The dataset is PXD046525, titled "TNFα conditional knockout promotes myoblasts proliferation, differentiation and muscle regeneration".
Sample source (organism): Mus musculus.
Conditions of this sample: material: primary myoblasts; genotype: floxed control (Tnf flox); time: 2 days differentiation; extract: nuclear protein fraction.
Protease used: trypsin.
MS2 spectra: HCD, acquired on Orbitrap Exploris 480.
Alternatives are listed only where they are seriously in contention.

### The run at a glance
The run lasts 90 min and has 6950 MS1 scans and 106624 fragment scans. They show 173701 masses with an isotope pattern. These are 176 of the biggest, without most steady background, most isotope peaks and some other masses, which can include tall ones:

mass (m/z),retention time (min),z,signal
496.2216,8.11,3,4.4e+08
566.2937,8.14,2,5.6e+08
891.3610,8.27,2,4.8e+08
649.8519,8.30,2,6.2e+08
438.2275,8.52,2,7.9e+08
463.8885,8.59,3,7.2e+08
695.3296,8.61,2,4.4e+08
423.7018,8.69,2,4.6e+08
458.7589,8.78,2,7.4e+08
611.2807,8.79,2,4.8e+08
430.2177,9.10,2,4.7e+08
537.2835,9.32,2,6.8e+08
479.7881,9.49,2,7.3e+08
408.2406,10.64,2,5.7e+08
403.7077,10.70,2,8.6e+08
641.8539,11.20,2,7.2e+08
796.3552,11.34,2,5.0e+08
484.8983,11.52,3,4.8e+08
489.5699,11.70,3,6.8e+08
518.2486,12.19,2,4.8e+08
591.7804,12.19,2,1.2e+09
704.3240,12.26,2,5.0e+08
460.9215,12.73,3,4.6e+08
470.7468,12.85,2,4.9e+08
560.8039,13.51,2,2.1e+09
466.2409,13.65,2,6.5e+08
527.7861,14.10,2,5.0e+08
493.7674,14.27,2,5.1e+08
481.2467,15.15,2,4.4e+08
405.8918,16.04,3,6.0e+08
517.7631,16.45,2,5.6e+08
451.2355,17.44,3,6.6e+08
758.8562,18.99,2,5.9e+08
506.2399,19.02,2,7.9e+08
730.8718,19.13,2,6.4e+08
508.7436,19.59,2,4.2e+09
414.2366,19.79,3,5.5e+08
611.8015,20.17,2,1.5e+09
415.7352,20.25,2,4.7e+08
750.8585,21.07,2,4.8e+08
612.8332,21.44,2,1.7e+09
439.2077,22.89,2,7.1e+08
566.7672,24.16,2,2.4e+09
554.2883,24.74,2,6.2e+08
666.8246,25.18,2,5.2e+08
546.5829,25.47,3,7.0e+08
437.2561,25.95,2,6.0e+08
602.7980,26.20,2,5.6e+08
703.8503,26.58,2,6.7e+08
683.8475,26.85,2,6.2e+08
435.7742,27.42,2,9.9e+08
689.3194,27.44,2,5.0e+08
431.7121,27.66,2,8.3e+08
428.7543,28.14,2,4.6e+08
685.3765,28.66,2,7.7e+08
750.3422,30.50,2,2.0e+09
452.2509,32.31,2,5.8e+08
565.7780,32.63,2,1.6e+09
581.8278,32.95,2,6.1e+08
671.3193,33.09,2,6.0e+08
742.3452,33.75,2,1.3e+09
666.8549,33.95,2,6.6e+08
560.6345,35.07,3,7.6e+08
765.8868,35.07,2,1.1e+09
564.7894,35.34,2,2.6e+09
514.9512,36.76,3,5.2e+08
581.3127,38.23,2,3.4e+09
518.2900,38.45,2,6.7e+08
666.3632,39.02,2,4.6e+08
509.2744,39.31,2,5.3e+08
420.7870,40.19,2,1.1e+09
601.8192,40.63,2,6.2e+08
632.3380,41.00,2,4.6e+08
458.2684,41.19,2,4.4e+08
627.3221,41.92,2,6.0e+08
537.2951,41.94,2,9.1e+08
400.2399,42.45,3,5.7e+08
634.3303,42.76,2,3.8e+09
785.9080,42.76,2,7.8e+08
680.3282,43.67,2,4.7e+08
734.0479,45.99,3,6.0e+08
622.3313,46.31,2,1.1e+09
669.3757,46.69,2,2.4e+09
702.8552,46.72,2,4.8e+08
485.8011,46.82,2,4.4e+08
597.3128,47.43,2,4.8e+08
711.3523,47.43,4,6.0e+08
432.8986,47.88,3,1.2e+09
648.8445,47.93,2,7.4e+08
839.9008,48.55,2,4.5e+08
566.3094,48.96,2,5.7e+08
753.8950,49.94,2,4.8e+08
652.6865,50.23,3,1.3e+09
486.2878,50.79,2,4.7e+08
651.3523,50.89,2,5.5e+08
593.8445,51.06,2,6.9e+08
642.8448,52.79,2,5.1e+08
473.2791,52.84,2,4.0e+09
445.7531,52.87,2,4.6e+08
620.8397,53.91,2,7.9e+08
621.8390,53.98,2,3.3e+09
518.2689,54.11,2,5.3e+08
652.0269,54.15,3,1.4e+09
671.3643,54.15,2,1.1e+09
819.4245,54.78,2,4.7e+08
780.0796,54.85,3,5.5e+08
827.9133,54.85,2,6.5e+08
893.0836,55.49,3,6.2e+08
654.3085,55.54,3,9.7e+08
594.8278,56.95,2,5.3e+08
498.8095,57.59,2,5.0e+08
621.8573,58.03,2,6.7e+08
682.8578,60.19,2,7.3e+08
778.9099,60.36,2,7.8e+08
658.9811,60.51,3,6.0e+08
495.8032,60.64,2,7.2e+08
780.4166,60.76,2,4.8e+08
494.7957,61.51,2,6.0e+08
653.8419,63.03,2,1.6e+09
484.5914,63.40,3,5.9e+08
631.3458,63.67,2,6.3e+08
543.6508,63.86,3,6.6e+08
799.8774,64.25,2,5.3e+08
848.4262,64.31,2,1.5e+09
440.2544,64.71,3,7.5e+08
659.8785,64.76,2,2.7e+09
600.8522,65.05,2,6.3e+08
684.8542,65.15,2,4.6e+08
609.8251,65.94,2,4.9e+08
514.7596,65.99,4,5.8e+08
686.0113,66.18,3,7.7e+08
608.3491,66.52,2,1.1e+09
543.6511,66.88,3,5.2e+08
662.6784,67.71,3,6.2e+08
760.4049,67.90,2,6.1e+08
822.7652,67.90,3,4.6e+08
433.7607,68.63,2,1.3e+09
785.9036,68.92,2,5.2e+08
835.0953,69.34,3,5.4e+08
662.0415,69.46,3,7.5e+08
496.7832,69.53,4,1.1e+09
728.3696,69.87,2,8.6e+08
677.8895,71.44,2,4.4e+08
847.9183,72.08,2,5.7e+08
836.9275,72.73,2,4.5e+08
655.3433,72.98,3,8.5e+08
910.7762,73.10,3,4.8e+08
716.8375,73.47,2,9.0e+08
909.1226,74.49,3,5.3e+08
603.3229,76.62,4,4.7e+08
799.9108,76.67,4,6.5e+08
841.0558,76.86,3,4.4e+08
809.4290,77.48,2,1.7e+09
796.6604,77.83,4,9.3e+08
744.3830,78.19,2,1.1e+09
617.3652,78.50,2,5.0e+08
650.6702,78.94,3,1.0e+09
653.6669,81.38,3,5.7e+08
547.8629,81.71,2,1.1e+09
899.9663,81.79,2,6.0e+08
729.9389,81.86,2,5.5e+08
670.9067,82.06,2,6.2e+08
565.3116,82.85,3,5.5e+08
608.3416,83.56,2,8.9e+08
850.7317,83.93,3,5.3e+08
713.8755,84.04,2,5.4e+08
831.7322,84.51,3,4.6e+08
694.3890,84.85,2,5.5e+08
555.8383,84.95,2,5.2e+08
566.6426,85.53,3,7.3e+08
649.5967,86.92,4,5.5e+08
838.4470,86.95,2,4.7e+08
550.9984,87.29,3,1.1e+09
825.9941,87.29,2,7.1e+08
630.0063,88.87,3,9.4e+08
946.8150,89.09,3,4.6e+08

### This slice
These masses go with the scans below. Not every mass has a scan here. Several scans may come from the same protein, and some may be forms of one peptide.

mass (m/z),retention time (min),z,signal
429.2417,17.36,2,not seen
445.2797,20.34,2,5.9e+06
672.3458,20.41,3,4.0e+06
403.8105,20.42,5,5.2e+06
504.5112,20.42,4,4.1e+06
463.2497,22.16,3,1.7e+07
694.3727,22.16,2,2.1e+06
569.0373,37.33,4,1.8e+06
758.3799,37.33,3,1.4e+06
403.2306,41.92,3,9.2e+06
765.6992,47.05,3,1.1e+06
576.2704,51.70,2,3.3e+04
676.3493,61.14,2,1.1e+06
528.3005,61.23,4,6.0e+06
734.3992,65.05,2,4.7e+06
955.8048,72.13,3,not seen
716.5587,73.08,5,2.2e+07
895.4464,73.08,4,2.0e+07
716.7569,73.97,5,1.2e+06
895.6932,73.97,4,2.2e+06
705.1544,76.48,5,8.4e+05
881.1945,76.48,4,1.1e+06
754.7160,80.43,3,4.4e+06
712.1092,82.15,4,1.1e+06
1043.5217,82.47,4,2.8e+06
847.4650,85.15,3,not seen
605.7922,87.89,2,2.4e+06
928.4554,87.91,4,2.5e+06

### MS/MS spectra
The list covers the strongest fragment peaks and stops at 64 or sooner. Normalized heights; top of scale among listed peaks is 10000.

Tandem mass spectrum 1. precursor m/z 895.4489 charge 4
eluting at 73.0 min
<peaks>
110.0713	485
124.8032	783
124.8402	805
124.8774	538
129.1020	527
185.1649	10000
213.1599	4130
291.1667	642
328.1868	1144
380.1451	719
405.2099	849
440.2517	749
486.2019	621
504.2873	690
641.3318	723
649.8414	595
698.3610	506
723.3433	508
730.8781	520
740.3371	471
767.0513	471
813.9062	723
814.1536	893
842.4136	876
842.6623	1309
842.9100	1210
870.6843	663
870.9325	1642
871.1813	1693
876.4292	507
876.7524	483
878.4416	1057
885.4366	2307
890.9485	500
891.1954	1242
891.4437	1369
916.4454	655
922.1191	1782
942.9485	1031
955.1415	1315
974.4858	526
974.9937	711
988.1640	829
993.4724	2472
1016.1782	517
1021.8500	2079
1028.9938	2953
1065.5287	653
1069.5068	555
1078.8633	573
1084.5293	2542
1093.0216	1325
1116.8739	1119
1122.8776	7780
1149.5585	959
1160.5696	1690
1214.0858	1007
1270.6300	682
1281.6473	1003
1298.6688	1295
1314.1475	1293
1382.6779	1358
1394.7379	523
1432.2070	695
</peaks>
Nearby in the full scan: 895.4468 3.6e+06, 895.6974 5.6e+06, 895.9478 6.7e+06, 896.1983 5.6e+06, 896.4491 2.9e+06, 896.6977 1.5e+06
Interpreted peaks:
y3 +SGK: 291.1667
y4 +N: 405.2099
y8: 878.4416
y9 +D: 993.4724
y13++: 730.8781
y16++ +GHD: 885.4366
y17++ +D: 942.9485
y19++ +AT: 1028.9938
y20++ +Q: 1093.0216
y21++ +L: 1149.5585
y22++ +E: 1214.0858
y23++ +I: 1270.6300
y24++ +S: 1314.1475
y24+++: 876.4292
y25++ +H: 1382.6779
y25+++: 922.1191
y26++ +V: 1432.2070
y26+++: 955.1415
y27+++ +V: 988.1640
y28+++ +T: 1021.8500
y29+++ +M: 1065.5287
y30+++ +G: 1084.5293
y31+++ +D: 1122.8776
y31++++: 842.4136
y32+++ +L: 1160.5696
y32++++: 870.6843
b2 +VL: 213.1599
b3 +D: 328.1868
b12: 1281.6473
b12++: 641.3318
b13 +L: 1394.7379
y1-H2O: 129.1020
b7-H2O: 698.3610
a2: 185.1649
p-H2O++++: 890.9485
p-NH3++++: 891.1954
Imm-H: 110.0713
y31++++ isotope: 842.6623
y31++++ 2nd isotope: 842.9100
y32++++ isotope: 870.9325
y32++++ 2nd isotope: 871.1813
p-NH3++++ isotope: 891.4437
Top candidate: VLDGMTVVHSIELQATDGHDRPLTDC(cam)TIVNSGK, probability 99%
Protein: Peptidyl-prolyl cis-trans isomerase C (Ppic, P30412)

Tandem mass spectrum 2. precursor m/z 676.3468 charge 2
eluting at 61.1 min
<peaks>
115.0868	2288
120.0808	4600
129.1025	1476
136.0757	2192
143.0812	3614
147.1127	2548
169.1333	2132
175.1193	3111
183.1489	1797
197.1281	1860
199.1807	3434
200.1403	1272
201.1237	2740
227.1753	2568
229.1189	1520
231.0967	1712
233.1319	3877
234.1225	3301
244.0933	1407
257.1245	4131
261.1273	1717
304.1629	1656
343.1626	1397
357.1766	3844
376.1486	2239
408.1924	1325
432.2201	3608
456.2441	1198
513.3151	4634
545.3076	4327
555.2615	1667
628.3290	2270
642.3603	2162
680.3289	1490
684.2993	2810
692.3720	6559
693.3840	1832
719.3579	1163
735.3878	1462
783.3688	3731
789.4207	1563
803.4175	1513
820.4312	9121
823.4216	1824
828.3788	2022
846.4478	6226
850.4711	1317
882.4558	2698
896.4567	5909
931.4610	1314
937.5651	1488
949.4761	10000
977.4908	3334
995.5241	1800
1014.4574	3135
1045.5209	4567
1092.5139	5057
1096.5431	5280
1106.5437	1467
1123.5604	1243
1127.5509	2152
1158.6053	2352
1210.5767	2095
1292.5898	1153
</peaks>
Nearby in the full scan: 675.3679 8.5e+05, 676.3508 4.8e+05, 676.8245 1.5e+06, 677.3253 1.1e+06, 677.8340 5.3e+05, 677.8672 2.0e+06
Interpreted peaks:
y1 +K: 147.1127
y3 +TC(cam): 408.1924
y4 +F: 555.2615
y5 +E: 684.2993
y6 +V: 783.3688
y7 +L: 896.4567
y8 +V: 995.5241
b2 +LD: 229.1189
b3 +Q: 357.1766
b4 +V: 456.2441
y1-H2O: 129.1025
y9-NH3: 1106.5437
a2: 201.1237
int(DQV): 343.1626
Imm-F: 120.0808
Top candidate: LDQVLVEFTC(cam)K, probability 90%
Protein: Exostosin-like 3 (Extl3, Q9WVL6)

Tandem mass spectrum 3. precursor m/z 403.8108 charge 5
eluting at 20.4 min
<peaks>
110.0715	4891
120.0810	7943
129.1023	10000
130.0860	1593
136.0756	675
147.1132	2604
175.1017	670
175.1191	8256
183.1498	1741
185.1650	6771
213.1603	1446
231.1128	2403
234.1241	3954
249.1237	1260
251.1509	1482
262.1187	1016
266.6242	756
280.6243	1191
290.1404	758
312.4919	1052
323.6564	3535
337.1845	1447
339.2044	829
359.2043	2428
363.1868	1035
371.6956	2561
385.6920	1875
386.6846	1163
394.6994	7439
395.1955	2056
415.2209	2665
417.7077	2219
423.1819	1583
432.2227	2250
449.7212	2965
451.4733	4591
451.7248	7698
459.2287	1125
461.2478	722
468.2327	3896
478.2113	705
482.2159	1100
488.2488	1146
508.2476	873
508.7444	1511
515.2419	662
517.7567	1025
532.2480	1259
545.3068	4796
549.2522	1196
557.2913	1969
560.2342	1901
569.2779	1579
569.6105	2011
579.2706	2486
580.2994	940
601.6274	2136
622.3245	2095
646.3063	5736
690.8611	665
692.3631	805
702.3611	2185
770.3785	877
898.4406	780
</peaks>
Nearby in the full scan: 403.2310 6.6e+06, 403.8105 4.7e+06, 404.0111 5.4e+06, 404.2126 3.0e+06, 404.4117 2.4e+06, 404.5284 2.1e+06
Interpreted peaks:
y1 +K: 147.1132
y3 +SE: 363.1868
y4 +D: 478.2113
y5 +A: 549.2522
y6 +P: 646.3063
y6++: 323.6564
y11++: 622.3245
y11+++: 415.2209
y12++ +H: 690.8611
y15+++ +GMH: 569.2779
y16+++ +P: 601.6274
b2 +VL: 213.1603
y1-H2O: 129.1023
y1-NH3: 130.0860
y9-H2O++: 508.2476
y9-NH3++: 508.7444
a2: 185.1650
int(PIQ): 339.2044
int(PGMH): 423.1819
Imm-H: 110.0715
y15+++ isotope: 569.6105
Top candidate: VLPGMHHPIQMKPADSEK, probability 99%
Protein: CUGBP Elav-like family member 1 (Celf1, P28659)

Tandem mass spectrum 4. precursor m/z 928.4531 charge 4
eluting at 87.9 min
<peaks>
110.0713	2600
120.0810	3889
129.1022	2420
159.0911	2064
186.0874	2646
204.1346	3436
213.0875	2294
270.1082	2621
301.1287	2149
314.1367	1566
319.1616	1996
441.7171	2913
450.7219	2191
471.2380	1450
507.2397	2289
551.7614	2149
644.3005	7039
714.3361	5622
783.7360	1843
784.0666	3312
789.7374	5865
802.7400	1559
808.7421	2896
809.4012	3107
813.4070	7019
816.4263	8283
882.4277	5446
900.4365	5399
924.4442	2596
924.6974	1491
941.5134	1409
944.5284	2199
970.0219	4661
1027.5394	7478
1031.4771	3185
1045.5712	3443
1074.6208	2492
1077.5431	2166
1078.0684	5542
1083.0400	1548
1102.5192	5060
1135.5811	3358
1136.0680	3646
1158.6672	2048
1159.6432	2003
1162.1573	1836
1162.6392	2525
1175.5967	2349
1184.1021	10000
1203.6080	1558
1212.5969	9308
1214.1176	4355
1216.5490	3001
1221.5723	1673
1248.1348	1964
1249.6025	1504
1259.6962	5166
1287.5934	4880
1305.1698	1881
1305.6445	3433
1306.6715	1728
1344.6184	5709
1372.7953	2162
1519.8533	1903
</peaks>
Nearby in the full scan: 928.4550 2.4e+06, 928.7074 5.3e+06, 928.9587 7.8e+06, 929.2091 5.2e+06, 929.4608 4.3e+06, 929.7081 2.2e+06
Interpreted peaks:
y2 +GK: 204.1346
y3 +D: 319.1616
y7: 816.4263
y8 +K: 944.5284
y9 +T: 1045.5712
y10 +L: 1158.6672
y11 +T: 1259.6962
y12 +I: 1372.7953
y13 +F: 1519.8533
y16++ +SQF: 941.5134
y17++ +G: 970.0219
y18++ +N(deam): 1027.5394
y19++ +T: 1078.0684
y20++ +D: 1135.5811
y21++ +P: 1184.1021
y21+++: 789.7374
y22++ +G: 1212.5969
y22+++: 808.7421
y23++ +A: 1248.1348
y24++ +N: 1305.1698
b2 +HY: 301.1287
b4 +GI: 471.2380
b6 +GW: 714.3361
b7 +V: 813.4070
b8 +S: 900.4365
b8++: 450.7219
b9 +M: 1031.4771
b10 +A: 1102.5192
b10++: 551.7614
b11 +N: 1216.5490
b12 +A: 1287.5934
b12++: 644.3005
b13 +G: 1344.6184
y1-H2O: 129.1022
y21-NH3++: 1175.5967
y22-H2O++: 1203.6080
b8-H2O: 882.4277
b8-H2O++: 441.7171
b9-H2O++: 507.2397
int(AN): 186.0874
int(PD): 213.0875
int(GPD): 270.1082
int(PDT): 314.1367
Imm-H: 110.0713
Imm-F: 120.0810
Imm-W: 159.0911
Top candidate: HYGIGWVSMANAGPDTN(deam)GSQFFITLTKPTWLDGK, probability 98%
Protein: Peptidyl-prolyl cis-trans isomerase C (Ppic, P30412)

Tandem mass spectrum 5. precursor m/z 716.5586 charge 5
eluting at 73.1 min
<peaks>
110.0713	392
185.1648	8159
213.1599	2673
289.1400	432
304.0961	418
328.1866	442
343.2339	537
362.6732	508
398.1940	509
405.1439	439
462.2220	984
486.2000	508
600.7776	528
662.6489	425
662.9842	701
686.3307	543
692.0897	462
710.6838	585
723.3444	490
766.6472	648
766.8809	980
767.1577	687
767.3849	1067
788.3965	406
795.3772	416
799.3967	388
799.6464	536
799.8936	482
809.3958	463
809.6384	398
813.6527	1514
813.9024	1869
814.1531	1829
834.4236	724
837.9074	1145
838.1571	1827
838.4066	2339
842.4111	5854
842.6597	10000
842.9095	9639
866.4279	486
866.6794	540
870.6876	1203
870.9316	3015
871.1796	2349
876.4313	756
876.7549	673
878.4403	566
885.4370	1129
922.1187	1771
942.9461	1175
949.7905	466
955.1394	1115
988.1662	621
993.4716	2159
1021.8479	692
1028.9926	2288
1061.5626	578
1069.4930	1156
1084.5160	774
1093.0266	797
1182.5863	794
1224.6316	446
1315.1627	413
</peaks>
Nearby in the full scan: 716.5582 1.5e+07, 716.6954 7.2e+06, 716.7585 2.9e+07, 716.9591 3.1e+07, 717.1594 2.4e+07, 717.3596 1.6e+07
Same neutral mass as scan 1, in a different charge state and at about the same time. The peaks in common include that scan's y17++, y19++, y20++, y24+++, y25+++, y26+++, y27+++ and y28+++.
Interpreted peaks:
y8: 878.4403
y9 +D: 993.4716
y14++: 788.3965
y16++ +GH: 885.4370
y17++ +D: 942.9461
y18+++ +T: 662.6489
y19++ +A: 1028.9926
y19+++: 686.3307
y20++ +Q: 1093.0266
y24+++: 876.4313
y25+++ +H: 922.1187
y26+++ +V: 955.1394
y27+++ +V: 988.1662
y28+++ +T: 1021.8479
b2 +VL: 213.1599
b3 +D: 328.1866
a2: 185.1648
int(DGM): 304.0961
int(DGMT): 405.1439
Imm-H: 110.0713
y18+++ isotope: 662.9842
Top candidate: VLDGMTVVHSIELQATDGHDRPLTDC(cam)TIVNSGK, probability 90%
Protein: Peptidyl-prolyl cis-trans isomerase C (Ppic, P30412)

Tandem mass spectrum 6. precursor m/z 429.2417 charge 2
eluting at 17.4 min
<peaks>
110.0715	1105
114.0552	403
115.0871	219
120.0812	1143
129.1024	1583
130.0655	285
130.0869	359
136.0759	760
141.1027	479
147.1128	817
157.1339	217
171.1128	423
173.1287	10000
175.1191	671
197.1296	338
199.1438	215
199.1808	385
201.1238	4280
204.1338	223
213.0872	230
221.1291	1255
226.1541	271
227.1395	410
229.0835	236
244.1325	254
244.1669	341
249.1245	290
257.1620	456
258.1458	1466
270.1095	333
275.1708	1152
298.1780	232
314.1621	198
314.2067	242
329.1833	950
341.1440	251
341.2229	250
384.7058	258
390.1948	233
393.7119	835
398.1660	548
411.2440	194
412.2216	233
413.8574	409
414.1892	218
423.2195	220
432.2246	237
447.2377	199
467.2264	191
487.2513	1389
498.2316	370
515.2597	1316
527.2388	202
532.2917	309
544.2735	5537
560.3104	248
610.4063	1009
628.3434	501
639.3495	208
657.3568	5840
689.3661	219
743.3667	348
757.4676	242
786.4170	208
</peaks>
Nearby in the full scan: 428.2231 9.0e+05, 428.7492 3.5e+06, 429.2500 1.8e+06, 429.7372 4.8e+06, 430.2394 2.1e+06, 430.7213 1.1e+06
Interpreted peaks:
y1 +K: 147.1128
y2 +Q: 275.1708
y3 +D: 390.1948
y4 +P: 487.2513
y4++: 244.1325
y5 +G: 544.2735
y6 +I: 657.3568
y6++: 329.1833
b2 +SL: 201.1238
b3 +I: 314.2067
y1-H2O: 129.1024
y1-NH3: 130.0869
y2-H2O: 257.1620
y2-NH3: 258.1458
y5-NH3: 527.2388
y6-H2O: 639.3495
a2: 173.1287
int(IG): 171.1128
int(PD): 213.0872
int(GPD): 270.1095
int(PDQ): 341.1440
int(GPDQ): 398.1660
Top candidate: SLIGPDQK, probability 99%
Protein: Dedicator of cytokinesis protein 7 (Dock7, Q8R1A4)

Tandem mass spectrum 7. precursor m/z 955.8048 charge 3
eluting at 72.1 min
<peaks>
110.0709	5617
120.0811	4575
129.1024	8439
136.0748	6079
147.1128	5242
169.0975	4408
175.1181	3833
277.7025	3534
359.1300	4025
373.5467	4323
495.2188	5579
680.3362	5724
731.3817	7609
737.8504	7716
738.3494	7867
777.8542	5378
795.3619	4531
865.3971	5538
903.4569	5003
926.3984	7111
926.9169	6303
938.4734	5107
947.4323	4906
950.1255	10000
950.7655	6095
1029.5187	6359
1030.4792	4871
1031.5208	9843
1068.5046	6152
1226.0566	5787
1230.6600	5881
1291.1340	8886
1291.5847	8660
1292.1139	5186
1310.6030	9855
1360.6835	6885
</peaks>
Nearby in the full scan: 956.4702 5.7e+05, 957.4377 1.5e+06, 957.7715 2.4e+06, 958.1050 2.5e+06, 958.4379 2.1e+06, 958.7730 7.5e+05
Interpreted peaks:
y1 +K: 147.1128
b6: 731.3817
b11++: 680.3362
b12++ +D: 737.8504
b13++ +D: 795.3619
b22++: 1310.6030
y1-H2O: 129.1024
b17-H2O++: 1030.4792
p-NH3+++: 950.1255
Imm-F: 120.0811
b12++ isotope: 738.3494
Top candidate: KRPSFDDRLEDDDFDLIEENLGVK, probability 90%
Protein: Transcription elongation factor SPT6 (Supt6h, Q62383)

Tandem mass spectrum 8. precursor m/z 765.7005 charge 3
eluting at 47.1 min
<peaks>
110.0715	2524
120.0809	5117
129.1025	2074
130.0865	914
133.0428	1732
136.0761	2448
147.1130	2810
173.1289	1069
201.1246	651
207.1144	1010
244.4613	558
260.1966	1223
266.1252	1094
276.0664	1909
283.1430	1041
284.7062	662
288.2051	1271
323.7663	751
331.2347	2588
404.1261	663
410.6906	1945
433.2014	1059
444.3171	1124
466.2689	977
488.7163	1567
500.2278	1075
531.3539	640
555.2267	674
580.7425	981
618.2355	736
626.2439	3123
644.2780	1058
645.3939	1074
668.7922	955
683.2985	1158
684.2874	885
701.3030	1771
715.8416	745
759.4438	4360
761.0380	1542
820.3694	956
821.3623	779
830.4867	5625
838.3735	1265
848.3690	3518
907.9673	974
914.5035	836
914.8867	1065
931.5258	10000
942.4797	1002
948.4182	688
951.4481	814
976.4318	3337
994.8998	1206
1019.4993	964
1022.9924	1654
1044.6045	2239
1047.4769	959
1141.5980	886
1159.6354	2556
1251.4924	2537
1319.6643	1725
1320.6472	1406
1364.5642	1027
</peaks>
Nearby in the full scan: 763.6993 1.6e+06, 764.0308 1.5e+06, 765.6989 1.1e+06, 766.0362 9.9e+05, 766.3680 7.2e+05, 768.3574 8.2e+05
Interpreted peaks:
y1 +K: 147.1130
y2 +L: 260.1966
y3 +A: 331.2347
y4 +I: 444.3171
y5 +S: 531.3539
y6 +N: 645.3939
y7 +N: 759.4438
y8 +A: 830.4867
y9 +T: 931.5258
y9++: 466.2689
y10 +L: 1044.6045
y11 +D: 1159.6354
y12 +C(cam): 1319.6643
b4: 500.2278
b6 +GS: 644.2780
b7 +G: 701.3030
b8 +F: 848.3690
b9 +Q: 976.4318
b9++: 488.7163
b11 +C(cam)D: 1251.4924
b11++: 626.2439
b12 +L: 1364.5642
y1-H2O: 129.1025
y1-NH3: 130.0865
y9-NH3: 914.5035
y13-NH3++: 715.8416
b7-H2O: 683.2985
a2: 207.1144
a8: 820.3694
int(SI-CO): 173.1289
int(SI): 201.1246
int(HQ): 266.1252
int(C(cam)D): 276.0664
int(QC(cam)D): 404.1261
Imm-H: 110.0715
Imm-F: 120.0809
Imm-C(cam): 133.0428
Top candidate: FSHQGSGFQC(cam)DLTANNSIALK, probability 99%
Protein: Poly(A) RNA polymerase, mitochondrial (Mtpap, Q9D0D3)

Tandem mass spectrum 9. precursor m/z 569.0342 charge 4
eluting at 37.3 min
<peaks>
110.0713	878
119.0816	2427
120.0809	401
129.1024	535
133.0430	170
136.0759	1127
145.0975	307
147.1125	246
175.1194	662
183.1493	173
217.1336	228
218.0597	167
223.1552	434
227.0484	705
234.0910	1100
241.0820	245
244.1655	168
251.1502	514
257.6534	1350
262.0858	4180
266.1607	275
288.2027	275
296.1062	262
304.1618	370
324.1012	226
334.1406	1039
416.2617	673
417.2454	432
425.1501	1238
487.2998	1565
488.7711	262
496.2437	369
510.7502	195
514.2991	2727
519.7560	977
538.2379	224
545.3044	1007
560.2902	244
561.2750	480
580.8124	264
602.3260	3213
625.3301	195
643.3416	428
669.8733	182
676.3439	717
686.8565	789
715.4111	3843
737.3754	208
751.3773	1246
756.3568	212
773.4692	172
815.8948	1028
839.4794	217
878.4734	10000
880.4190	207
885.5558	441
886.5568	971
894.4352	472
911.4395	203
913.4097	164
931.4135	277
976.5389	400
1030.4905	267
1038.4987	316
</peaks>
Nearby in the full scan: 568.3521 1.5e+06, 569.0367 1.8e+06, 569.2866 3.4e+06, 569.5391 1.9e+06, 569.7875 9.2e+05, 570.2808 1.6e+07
Interpreted peaks:
y1 +R: 175.1194
y2 +E: 304.1618
y3 +I: 417.2454
y4 +P: 514.2991
y4++: 257.6534
y5 +E: 643.3416
b2 +HK: 266.1607
b7: 839.4794
b8 +H: 976.5389
b8++: 488.7711
b10++ +PS: 580.8124
b12++ +PD: 686.8565
b13++ +E: 751.3773
b14++ +E: 815.8948
b15++ +E: 880.4190
y5-H2O: 625.3301
Imm-H: 110.0713
Imm-F: 120.0809
Top candidate: HKELFALHPSPDEEEPIER, probability 99%
Protein: Dedicator of cytokinesis protein 7 (Dock7, Q8R1A4)

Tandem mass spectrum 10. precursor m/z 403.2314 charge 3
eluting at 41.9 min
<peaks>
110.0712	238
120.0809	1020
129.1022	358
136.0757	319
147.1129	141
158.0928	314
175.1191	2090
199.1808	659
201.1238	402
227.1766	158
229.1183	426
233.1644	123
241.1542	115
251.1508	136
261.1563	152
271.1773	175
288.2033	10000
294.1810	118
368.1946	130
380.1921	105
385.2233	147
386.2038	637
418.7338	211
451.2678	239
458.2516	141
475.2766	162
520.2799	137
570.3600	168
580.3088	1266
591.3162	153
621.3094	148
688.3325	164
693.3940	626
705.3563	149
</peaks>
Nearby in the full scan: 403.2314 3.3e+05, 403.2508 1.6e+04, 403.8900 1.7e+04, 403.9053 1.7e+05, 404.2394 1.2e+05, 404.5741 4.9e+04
Interpreted peaks: nothing assigned
Top candidate: unknown

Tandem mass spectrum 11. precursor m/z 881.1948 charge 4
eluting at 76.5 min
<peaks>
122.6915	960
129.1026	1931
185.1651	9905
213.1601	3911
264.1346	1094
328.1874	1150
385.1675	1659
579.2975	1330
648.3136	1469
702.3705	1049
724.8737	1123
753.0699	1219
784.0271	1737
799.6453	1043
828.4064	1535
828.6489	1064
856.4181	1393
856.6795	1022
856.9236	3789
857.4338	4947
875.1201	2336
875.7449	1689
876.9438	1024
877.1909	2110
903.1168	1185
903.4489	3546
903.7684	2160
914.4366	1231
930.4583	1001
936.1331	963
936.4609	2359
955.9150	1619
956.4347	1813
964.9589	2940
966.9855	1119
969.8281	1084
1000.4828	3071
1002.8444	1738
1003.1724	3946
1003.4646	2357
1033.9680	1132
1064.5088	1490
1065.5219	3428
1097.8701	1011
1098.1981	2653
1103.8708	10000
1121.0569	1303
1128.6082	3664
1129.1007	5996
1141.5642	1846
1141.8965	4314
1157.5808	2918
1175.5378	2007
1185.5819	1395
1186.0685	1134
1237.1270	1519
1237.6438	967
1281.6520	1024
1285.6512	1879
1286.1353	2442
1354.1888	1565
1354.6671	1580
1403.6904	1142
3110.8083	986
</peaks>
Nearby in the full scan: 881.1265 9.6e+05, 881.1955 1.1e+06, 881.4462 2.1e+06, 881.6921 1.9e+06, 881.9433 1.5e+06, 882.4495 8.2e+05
Against scan 5, the neutral mass is about 57.01 Da lighter. The peaks in common include that scan's b2 and b3. Shifted by that mass, divided by the ion's charge: that scan's y9 to 936.4609, y16++ to 856.9236, y17++ to 914.4366, y19++ to 1000.4828, y20++ to 1064.5088.
Interpreted peaks:
y9: 936.4609
y13++: 702.3705
y15++ +HD: 828.4064
y16++ +G: 856.9236
y17++ +D: 914.4366
y18++ +T: 964.9589
y19++ +A: 1000.4828
y20++ +Q: 1064.5088
y21++ +L: 1121.0569
y22++ +E: 1185.5819
y24++ +SI: 1285.6512
y24+++: 857.4338
y25+++ +H: 903.1168
y26++ +V: 1403.6904
y26+++: 936.1331
y28+++ +TV: 1002.8444
y30+++ +GM: 1065.5219
y31+++ +D: 1103.8708
y32+++ +L: 1141.5642
b2 +VL: 213.1601
b3 +D: 328.1874
b12: 1281.6520
y1-H2O: 129.1026
y18-NH3++: 956.4347
a2: 185.1651
p-NH3++++: 876.9438
p-NH3++++ isotope: 877.1909
y25+++ isotope: 903.4489
y28+++ isotope: 1003.1724
y32+++ isotope: 1141.8965
Top candidate: VLDGMTVVHSIELQATDGHDRPLTDCTIVNSGK, probability 99%
Protein: Peptidyl-prolyl cis-trans isomerase C (Ppic, P30412)

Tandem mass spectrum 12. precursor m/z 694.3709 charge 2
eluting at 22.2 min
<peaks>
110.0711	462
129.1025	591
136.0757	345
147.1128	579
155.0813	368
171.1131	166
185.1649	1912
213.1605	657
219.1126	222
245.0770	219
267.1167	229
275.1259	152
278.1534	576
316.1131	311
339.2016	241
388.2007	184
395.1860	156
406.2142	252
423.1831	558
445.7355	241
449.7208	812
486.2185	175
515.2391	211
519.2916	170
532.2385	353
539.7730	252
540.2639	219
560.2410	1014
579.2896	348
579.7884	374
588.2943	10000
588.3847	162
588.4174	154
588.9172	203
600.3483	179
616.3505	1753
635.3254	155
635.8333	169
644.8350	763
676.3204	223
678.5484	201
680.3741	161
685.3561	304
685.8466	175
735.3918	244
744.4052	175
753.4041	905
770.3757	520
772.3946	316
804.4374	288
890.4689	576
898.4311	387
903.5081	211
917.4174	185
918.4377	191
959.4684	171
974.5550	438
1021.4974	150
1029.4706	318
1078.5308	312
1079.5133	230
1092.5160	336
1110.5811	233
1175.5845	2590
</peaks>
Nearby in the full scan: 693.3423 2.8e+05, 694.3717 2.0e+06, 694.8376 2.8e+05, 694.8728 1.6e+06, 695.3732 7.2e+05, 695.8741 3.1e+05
Interpreted peaks:
y1 +K: 147.1128
y2 +M: 278.1534
y3 +Q: 406.2142
y4 +I: 519.2916
y5 +P: 616.3505
y6 +H: 753.4041
y7 +H: 890.4689
y7++: 445.7355
y8 +M: 1021.4974
y9 +G: 1078.5308
y9++: 539.7730
y10 +P: 1175.5845
y10++: 588.2943
y11++ +L: 644.8350
b2 +VL: 213.1605
b6: 635.3254
b7 +H: 772.3946
b10 +PIQ: 1110.5811
y1-H2O: 129.1025
y3-H2O: 388.2007
y10-NH3++: 579.7884
a2: 185.1649
p-H2O++: 685.3561
p-NH3++: 685.8466
int(PG): 155.0813
int(HH): 275.1259
int(PIQ): 339.2016
int(PGMH): 423.1831
int(PGMHH): 560.2410
Imm-H: 110.0711
Top candidate: VLPGMHHPIQMK, probability 99%
Protein: CUGBP Elav-like family member 1 (Celf1, P28659)

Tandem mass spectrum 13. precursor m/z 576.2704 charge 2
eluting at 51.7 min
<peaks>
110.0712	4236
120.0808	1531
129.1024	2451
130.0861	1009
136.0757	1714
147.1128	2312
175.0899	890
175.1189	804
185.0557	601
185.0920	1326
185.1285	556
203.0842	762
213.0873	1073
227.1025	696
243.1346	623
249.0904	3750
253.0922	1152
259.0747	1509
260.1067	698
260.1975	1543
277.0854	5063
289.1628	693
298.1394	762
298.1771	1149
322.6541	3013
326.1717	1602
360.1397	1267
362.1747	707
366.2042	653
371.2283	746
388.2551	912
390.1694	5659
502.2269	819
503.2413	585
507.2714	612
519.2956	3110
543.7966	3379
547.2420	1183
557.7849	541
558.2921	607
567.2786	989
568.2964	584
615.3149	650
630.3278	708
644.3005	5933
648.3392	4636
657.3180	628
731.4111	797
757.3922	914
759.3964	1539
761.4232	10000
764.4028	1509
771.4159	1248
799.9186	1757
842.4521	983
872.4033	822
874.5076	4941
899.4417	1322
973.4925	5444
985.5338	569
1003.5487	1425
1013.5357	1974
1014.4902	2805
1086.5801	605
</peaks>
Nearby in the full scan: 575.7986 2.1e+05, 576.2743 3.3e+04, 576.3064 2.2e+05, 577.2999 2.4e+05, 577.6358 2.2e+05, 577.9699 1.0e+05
Interpreted peaks:
y1 +R: 175.1189
y5: 657.3180
y7 +EI: 899.4417
b2 +HD: 253.0922
Imm-H: 110.0712
Imm-F: 120.0808
Top candidate: HDEIMFGFR, probability 90%
Protein: Exostosin-like 3 (Extl3, Q9WVL6)
Probably mixed in: M(ox)EILEMQLK/2 at m/z 575.80, with y1 147.1128, y2 260.1975, b2 277.0854, y3 388.2551, b3 390.1694, y4 519.2956, y5 648.3392, y6 761.4232, y7 874.5076, y8 1003.5487

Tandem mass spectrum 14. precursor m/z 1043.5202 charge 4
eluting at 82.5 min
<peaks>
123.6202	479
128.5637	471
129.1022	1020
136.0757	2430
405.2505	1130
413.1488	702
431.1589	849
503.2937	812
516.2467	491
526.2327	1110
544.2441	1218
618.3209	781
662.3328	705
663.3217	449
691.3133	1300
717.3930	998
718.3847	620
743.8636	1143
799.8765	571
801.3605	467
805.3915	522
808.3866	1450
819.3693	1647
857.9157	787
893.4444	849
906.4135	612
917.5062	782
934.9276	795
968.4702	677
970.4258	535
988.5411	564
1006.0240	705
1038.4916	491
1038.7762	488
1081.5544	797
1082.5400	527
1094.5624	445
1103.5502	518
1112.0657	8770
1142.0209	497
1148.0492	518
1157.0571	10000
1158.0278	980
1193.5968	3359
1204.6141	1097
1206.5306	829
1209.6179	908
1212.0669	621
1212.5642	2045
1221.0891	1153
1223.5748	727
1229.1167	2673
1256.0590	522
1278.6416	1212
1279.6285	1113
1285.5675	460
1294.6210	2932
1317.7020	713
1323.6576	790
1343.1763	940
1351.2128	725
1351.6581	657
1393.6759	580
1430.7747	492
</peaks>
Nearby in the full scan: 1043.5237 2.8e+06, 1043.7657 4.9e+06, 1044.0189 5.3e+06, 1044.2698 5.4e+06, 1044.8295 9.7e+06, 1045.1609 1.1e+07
Interpreted peaks:
y4: 503.2937
y5 +D: 618.3209
y6 +V: 717.3930
y8 +SL: 917.5062
y9 +A: 988.5411
y11 +SE: 1204.6141
y12 +I: 1317.7020
y13 +L: 1430.7747
y18++: 1006.0240
y20++ +PD: 1112.0657
y21++ +Y: 1193.5968
y22++ +A: 1229.1167
y23++ +V: 1278.6416
y24++ +E: 1343.1763
b3 +KLY: 405.2505
b6 +PSE: 718.3847
b8 +SY: 968.4702
b9 +L: 1081.5544
b10 +Q: 1209.6179
b11 +N: 1323.6576
b11++: 662.3328
b12++ +Y: 743.8636
b13++ +E: 808.3866
b14++ +V: 857.9157
b15++ +A: 893.4444
b32+++: 1223.5748
y20-NH3++: 1103.5502
b13-NH3++: 799.8765
Imm-Y: 136.0757
Top candidate: KLYPSESYLQNYEVAYPDC(cam)SPVHLISEASLVDLNTR, probability 99%
Protein: Mitochondrial amidoxime reducing component 2 (Mtarc2, Q922Q1)

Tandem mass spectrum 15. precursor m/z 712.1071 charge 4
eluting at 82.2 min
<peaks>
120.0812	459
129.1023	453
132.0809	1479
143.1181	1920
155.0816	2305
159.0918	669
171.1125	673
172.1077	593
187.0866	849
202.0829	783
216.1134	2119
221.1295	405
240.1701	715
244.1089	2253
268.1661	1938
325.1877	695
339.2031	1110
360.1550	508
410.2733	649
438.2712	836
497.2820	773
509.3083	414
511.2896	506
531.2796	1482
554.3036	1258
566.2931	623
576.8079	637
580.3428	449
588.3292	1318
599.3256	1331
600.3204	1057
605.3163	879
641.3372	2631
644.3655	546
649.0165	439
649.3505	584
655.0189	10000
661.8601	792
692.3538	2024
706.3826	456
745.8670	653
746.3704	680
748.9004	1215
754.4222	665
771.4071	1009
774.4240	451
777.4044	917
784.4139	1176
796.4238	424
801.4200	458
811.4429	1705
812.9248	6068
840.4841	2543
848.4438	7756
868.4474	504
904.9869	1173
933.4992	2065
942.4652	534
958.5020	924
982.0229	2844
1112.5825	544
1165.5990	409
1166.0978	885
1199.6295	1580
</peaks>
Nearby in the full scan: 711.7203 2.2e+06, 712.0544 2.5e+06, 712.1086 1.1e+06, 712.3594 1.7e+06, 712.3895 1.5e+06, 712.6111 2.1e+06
Interpreted peaks:
y5: 531.2796
y6 +L: 644.3655
y8 +PV: 840.4841
y11 +PFD: 1199.6295
y11++: 600.3204
y21++: 1165.5990
y21+++: 777.4044
b2 +GW: 244.1089
y1-H2O: 129.1023
a2: 216.1134
Imm-F: 120.0812
Imm-W: 159.0918
y21++ isotope: 1166.0978
Top candidate: GWNSAPGPFHLFPHTPFDPVLPSEAK, probability 60% / something unlisted, probability 40%
Protein: Exostosin-like 3 (Extl3, Q9WVL6), if the peptide is right

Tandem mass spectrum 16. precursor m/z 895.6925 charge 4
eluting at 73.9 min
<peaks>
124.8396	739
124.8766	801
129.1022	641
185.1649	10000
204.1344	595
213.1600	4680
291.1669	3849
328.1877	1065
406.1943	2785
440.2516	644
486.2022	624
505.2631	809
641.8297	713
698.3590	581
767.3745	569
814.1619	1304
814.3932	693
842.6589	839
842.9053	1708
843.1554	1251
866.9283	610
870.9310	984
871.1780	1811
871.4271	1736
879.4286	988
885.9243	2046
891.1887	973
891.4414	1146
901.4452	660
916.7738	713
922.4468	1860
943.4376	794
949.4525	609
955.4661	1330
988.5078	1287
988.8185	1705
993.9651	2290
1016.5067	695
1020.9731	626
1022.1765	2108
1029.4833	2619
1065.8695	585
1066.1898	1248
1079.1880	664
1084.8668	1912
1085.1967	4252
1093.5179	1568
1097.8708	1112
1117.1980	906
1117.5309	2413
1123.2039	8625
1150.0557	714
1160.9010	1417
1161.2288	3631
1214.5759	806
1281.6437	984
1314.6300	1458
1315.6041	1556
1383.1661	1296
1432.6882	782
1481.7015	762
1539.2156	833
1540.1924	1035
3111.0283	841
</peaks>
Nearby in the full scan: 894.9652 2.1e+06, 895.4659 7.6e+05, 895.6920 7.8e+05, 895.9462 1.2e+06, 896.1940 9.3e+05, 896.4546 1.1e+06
Compared with scan 1, this peptide measures about 0.97 Da heavier. Shared peaks include scan 1's b2, b3, b12 and y3. Moved by the same mass, divided by the ion's charge: that scan's y4 to 406.1943, y8 to 879.4286, y16++ to 885.9243, y17++ to 943.4376, y19++ to 1029.4833.
Interpreted peaks:
y2 +GK: 204.1344
y3 +S: 291.1669
y4 +N(deam): 406.1943
y5 +V: 505.2631
y8 +C(cam)TI: 879.4286
y16++: 885.9243
y17++ +D: 943.4376
y18++ +T: 993.9651
y19++ +A: 1029.4833
y20++ +Q: 1093.5179
y21++ +L: 1150.0557
y22++ +E: 1214.5759
y24++ +SI: 1314.6300
y25++ +H: 1383.1661
y25+++: 922.4468
y26++ +V: 1432.6882
y26+++: 955.4661
y28+++ +TV: 1022.1765
y30+++ +GM: 1084.8668
y31+++ +D: 1123.2039
y31++++: 842.6589
y32+++ +L: 1160.9010
y32++++: 870.9310
b2 +VL: 213.1600
b3 +D: 328.1877
b12: 1281.6437
b27++: 1481.7015
y1-H2O: 129.1022
y19-NH3++: 1020.9731
b7-H2O: 698.3590
a2: 185.1649
p-H2O++++: 891.1887
p-NH3++++: 891.4414
y31++++ isotope: 842.9053
y31++++ 2nd isotope: 843.1554
y32++++ isotope: 871.1780
y32++++ 2nd isotope: 871.4271
y30+++ isotope: 1085.1967
y32+++ isotope: 1161.2288
Top candidate: VLDGMTVVHSIELQATDGHDRPLTDC(cam)TIVN(deam)SGK, probability 99%
Protein: Peptidyl-prolyl cis-trans isomerase C (Ppic, P30412)

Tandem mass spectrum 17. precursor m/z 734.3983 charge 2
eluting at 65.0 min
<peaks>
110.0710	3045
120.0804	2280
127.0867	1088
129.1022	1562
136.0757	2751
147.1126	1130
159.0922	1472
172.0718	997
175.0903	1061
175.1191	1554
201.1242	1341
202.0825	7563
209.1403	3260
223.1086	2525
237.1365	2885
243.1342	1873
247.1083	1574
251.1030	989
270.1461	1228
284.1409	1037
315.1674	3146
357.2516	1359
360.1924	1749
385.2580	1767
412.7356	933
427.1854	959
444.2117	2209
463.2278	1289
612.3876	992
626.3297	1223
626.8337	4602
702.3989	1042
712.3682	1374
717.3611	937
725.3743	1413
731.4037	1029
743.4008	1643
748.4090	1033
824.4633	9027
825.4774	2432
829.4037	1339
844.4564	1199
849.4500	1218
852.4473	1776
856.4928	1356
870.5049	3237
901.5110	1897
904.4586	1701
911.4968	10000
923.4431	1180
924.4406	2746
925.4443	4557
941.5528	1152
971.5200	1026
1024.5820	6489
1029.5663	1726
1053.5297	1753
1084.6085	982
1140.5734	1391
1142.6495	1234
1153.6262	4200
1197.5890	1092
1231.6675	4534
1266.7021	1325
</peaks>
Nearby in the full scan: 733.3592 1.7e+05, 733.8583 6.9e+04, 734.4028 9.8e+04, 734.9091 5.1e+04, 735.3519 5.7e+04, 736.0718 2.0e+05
Interpreted peaks:
y1 +R: 175.1191
y3 +PL: 385.2580
y5 +NL: 612.3876
y7 +PD: 824.4633
y7++: 412.7356
y8 +S: 911.4968
y9 +L: 1024.5820
y10 +E: 1153.6262
y11 +L: 1266.7021
b2 +SN: 202.0825
b3 +L: 315.1674
b4 +E: 444.2117
b4-NH3: 427.1854
Top candidate: SNLELSPDNLPLR, probability 99%
Protein: Lysine-specific histone demethylase 1B (Kdm1b, Q8CIG3)

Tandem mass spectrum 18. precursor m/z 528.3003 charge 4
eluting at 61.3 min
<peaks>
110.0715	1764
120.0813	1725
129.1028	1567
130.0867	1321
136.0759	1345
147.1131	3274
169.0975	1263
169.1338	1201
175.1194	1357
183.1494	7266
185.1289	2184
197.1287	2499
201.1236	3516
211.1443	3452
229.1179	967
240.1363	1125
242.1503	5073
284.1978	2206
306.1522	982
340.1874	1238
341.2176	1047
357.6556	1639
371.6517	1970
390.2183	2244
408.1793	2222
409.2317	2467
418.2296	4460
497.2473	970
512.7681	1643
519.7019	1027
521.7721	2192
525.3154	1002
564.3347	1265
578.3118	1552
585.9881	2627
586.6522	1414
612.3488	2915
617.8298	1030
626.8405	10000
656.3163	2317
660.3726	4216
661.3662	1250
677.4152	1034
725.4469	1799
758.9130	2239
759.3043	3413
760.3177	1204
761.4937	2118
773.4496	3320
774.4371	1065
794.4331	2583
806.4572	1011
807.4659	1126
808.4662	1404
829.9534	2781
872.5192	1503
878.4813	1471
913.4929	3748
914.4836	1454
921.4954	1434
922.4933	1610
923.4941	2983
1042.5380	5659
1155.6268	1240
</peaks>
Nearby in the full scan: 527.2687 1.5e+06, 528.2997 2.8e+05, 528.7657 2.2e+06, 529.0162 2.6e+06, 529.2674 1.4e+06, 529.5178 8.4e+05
Interpreted peaks:
y1 +R: 175.1194
y3 +PH: 409.2317
y13++: 758.9130
y14++ +A: 794.4331
y15++ +A: 829.9534
y16++ +P: 878.4813
y16+++: 585.9881
b2 +IQ: 242.1503
Imm-H: 110.0715
Top candidate: IQIPAAPIREEVAAEIPHR, probability 90%
Protein: Exostosin-like 3 (Extl3, Q9WVL6)

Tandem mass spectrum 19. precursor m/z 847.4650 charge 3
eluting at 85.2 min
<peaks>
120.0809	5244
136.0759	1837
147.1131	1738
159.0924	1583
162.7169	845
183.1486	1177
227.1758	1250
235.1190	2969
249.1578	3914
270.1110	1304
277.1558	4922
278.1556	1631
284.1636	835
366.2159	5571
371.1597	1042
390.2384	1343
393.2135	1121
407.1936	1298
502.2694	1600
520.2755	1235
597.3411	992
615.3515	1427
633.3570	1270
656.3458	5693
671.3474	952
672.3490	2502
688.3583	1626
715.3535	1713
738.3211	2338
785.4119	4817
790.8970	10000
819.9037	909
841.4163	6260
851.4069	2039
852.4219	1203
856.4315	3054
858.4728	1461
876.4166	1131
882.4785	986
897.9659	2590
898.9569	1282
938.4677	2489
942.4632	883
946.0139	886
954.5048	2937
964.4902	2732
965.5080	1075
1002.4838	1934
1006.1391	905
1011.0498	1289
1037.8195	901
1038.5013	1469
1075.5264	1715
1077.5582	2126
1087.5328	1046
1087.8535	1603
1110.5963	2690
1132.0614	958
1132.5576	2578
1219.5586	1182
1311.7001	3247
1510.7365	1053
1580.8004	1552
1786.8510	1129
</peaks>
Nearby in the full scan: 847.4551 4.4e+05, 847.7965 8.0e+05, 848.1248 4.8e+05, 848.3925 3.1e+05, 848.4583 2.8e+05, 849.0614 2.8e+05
Interpreted peaks:
y7: 738.3211
y8 +I: 851.4069
y9 +L: 964.4902
y10 +L: 1077.5582
y12 +PH: 1311.7001
y12++: 656.3458
y15 +PGD: 1580.8004
y15++: 790.8970
y16++ +T: 841.4163
y17++ +I: 897.9659
y18++ +I: 954.5048
y19++ +L: 1011.0498
b5: 520.2755
b6 +L: 633.3570
b3-H2O: 284.1636
b5-H2O: 502.2694
b6-H2O: 615.3515
int(LI): 227.1758
int(PH): 235.1190
int(PGD): 270.1110
int(TPGD): 371.1597
int(STFA): 407.1936
Imm-F: 120.0809
Top candidate: LSTFALIITPGDPHLLISSGC(cam)ATR, probability 90%
Protein: Exostosin-like 3 (Extl3, Q9WVL6)
Probably mixed in: RFPDGVPLLDPIDDMGIQDQGLK/3 at m/z 847.10, with y1 147.1131, b6 672.3490, y6 688.3583, y8 858.4728, b8 882.4785, b10 1110.5963, y11 1219.5586

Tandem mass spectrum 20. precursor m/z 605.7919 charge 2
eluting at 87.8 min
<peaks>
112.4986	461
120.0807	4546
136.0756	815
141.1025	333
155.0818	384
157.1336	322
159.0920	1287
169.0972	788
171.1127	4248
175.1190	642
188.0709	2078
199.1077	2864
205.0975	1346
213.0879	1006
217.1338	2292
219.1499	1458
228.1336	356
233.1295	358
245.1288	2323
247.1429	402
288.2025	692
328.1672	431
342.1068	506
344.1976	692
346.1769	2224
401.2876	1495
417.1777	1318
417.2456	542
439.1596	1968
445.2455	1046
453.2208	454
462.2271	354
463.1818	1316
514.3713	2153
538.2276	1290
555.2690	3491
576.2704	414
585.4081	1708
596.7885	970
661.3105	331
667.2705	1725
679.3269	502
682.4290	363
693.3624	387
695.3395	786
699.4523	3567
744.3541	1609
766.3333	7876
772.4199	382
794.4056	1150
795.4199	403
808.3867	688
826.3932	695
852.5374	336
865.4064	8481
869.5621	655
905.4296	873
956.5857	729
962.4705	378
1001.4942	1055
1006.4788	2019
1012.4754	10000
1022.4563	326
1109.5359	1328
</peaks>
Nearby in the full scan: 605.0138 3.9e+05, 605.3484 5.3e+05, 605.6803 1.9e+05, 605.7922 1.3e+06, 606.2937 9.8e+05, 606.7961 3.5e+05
Interpreted peaks:
y1 +W: 205.0975
y2 +D(na): 342.1068
y3 +P: 439.1596
y4 +V: 538.2276
y5 +E: 667.2705
y6 +V: 766.3333
y7 +V: 865.4064
y8 +F: 1012.4754
y9 +P: 1109.5359
b2 +TP: 199.1077
b3 +F: 346.1769
b4 +V: 445.2455
b7 +VEV: 772.4199
b9 +PD(na): 1006.4788
b3-H2O: 328.1672
a2: 171.1127
p-H2O++: 596.7885
int(PF-CO): 217.1338
int(FV-CO): 219.1499
int(PF): 245.1288
int(FV): 247.1429
int(PFV): 344.1976
int(EVPD(na)): 463.1818
Imm-F: 120.0807
Imm-W: 159.0920
Top candidate: TPFVVEVPDW and a sodium ion in place of a proton (+21.982 Da), position not fixed by the fragments, probability 90%
Protein: Peptidyl-prolyl cis-trans isomerase C (Ppic, P30412)

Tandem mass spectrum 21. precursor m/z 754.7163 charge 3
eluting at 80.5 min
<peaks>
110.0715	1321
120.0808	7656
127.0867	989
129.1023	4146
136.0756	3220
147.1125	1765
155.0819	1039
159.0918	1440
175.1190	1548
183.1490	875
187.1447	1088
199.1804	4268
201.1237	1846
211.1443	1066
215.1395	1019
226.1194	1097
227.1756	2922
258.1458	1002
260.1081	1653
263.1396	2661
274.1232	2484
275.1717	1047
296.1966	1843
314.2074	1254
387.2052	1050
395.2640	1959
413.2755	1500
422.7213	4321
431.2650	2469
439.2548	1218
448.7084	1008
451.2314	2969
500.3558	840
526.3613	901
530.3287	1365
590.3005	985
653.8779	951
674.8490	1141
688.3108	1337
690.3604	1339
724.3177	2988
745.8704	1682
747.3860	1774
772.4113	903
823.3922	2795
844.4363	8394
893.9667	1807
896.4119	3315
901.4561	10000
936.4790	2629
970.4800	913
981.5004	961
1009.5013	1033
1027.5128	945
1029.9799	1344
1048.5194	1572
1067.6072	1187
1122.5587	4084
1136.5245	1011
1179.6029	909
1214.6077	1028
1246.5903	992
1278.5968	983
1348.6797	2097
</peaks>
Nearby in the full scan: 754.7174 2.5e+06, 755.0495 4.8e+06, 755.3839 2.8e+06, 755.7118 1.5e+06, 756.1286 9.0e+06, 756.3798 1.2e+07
Interpreted peaks:
y1 +K: 147.1125
y2 +Q: 275.1717
y4 +GV: 431.2650
y5 +V: 530.3287
y6 +C(cam): 690.3604
y7 +G: 747.3860
y8 +P: 844.4363
y8++: 422.7213
y9 +G: 901.4561
y9++: 451.2314
y10 +F: 1048.5194
b2 +IL: 227.1756
b3 +S: 314.2074
b4 +V: 413.2755
b5 +I: 526.3613
b11: 1214.6077
y1-H2O: 129.1023
y2-NH3: 258.1458
b3-H2O: 296.1966
b4-H2O: 395.2640
a2: 199.1804
int(GP-CO): 127.0867
int(GP): 155.0819
int(LS): 201.1237
int(C(cam)V): 260.1081
int(C(cam)L): 274.1232
Imm-F: 120.0808
Top candidate: ILSVIGEC(cam)LDNFGPGC(cam)VGVQK, probability 99%
Protein: Poly(A) RNA polymerase, mitochondrial (Mtpap, Q9D0D3)

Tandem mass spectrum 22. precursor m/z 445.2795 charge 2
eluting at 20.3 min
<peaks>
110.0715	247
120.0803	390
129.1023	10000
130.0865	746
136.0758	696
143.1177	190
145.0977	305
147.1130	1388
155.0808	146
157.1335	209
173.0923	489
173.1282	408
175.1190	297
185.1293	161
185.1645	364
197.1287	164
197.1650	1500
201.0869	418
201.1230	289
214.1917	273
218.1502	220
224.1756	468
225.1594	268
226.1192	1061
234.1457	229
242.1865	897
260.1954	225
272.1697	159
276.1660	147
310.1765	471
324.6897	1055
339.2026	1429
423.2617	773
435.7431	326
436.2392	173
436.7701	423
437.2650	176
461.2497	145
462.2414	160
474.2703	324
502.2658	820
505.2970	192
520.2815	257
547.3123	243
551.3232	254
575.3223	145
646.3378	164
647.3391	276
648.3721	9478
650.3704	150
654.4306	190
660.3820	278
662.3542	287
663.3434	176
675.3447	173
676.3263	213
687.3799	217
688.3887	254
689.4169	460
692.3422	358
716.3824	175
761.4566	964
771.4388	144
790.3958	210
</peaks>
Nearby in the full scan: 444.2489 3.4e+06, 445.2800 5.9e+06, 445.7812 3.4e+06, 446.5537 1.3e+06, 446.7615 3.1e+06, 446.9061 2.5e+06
Interpreted peaks:
y1 +K: 147.1130
y2 +Y: 310.1765
y3 +L: 423.2617
y4 +Q: 551.3232
y4++: 276.1660
y5 +P: 648.3721
y5++: 324.6897
y6 +I: 761.4566
b2 +KI: 242.1865
y1-H2O: 129.1023
y1-NH3: 130.0865
b2-H2O: 224.1756
b2-NH3: 225.1594
a2: 214.1917
p-NH3++: 436.7701
int(PQ): 226.1192
int(IPQ): 339.2026
int(PQLY): 502.2658
Imm-Y: 136.0758
Top candidate: KIPQLYK, probability 99%
Protein: Dedicator of cytokinesis protein 7 (Dock7, Q8R1A4)

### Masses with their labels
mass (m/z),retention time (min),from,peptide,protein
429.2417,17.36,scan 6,SLIGPDQK,Dock7
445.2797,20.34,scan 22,KIPQLYK,Dock7
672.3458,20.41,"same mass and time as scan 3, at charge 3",VLPGMHHPIQMKPADSEK,Celf1
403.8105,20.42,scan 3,VLPGMHHPIQMKPADSEK,Celf1
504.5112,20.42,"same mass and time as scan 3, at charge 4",VLPGMHHPIQMKPADSEK,Celf1
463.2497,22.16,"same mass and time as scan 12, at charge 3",VLPGMHHPIQMK,Celf1
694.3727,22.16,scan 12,VLPGMHHPIQMK,Celf1
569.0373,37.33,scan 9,HKELFALHPSPDEEEPIER,Dock7
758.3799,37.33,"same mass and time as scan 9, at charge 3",HKELFALHPSPDEEEPIER,Dock7
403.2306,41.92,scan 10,unlabelled,-
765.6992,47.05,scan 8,FSHQGSGFQC(cam)DLTANNSIALK,Mtpap
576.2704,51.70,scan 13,HDEIMFGFR,Extl3
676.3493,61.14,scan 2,LDQVLVEFTC(cam)K,Extl3
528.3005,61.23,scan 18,IQIPAAPIREEVAAEIPHR,Extl3
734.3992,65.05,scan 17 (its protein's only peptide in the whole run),SNLELSPDNLPLR,Kdm1b (rests on one peptide)
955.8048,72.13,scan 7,KRPSFDDRLEDDDFDLIEENLGVK,Supt6h
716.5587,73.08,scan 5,VLDGMTVVHSIELQATDGHDRPLTDC(cam)TIVNSGK,Ppic
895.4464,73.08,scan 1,VLDGMTVVHSIELQATDGHDRPLTDC(cam)TIVNSGK,Ppic
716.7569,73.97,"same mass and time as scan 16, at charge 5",VLDGMTVVHSIELQATDGHDRPLTDC(cam)TIVN(deam)SGK,Ppic
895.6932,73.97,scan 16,VLDGMTVVHSIELQATDGHDRPLTDC(cam)TIVN(deam)SGK,Ppic
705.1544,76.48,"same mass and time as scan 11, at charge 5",VLDGMTVVHSIELQATDGHDRPLTDCTIVNSGK,Ppic
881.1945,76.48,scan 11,VLDGMTVVHSIELQATDGHDRPLTDCTIVNSGK,Ppic
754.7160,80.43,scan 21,ILSVIGEC(cam)LDNFGPGC(cam)VGVQK,Mtpap
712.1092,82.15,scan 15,GWNSAPGPFHLFPHTPFDPVLPSEAK (uncertain),"Extl3, if the peptide is right"
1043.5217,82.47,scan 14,KLYPSESYLQNYEVAYPDC(cam)SPVHLISEASLVDLNTR,Mtarc2
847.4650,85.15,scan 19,LSTFALIITPGDPHLLISSGC(cam)ATR,Extl3
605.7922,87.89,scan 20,"TPFVVEVPDW, carrying a sodium ion in place of a proton (+21.982 Da) at an undetermined site",Ppic
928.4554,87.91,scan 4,HYGIGWVSMANAGPDTN(deam)GSQFFITLTKPTWLDGK,Ppic

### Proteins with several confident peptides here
- Scans 1, 4, 5, 11, 16 and 20: 3 peptides of Peptidyl-prolyl cis-trans isomerase C (Ppic, P30412). These scans cover residues 126-159, 166-198 and 203-212 of its 212 residues.
- Scans 2, 13, 18 and 19: 4 peptides of Exostosin-like 3 (Extl3, Q9WVL6). These scans cover residues 390-400, 426-449, 537-555 and 750-758 of its 918 residues. Scan 15 may belong here too.
- Scans 3 and 12: 2 peptides of CUGBP Elav-like family member 1 (Celf1, P28659). These scans cover residues 84-101 of its 486 residues.
- Scans 6, 9 and 22: 3 peptides of Dedicator of cytokinesis protein 7 (Dock7, Q8R1A4). These scans cover residues 232-250, 2071-2078 and 2102-2108 of its 2130 residues.
- Scans 8 and 21: 2 peptides of Poly(A) RNA polymerase, mitochondrial (Mtpap, Q9D0D3). These scans cover residues 287-307 and 318-338 of its 585 residues.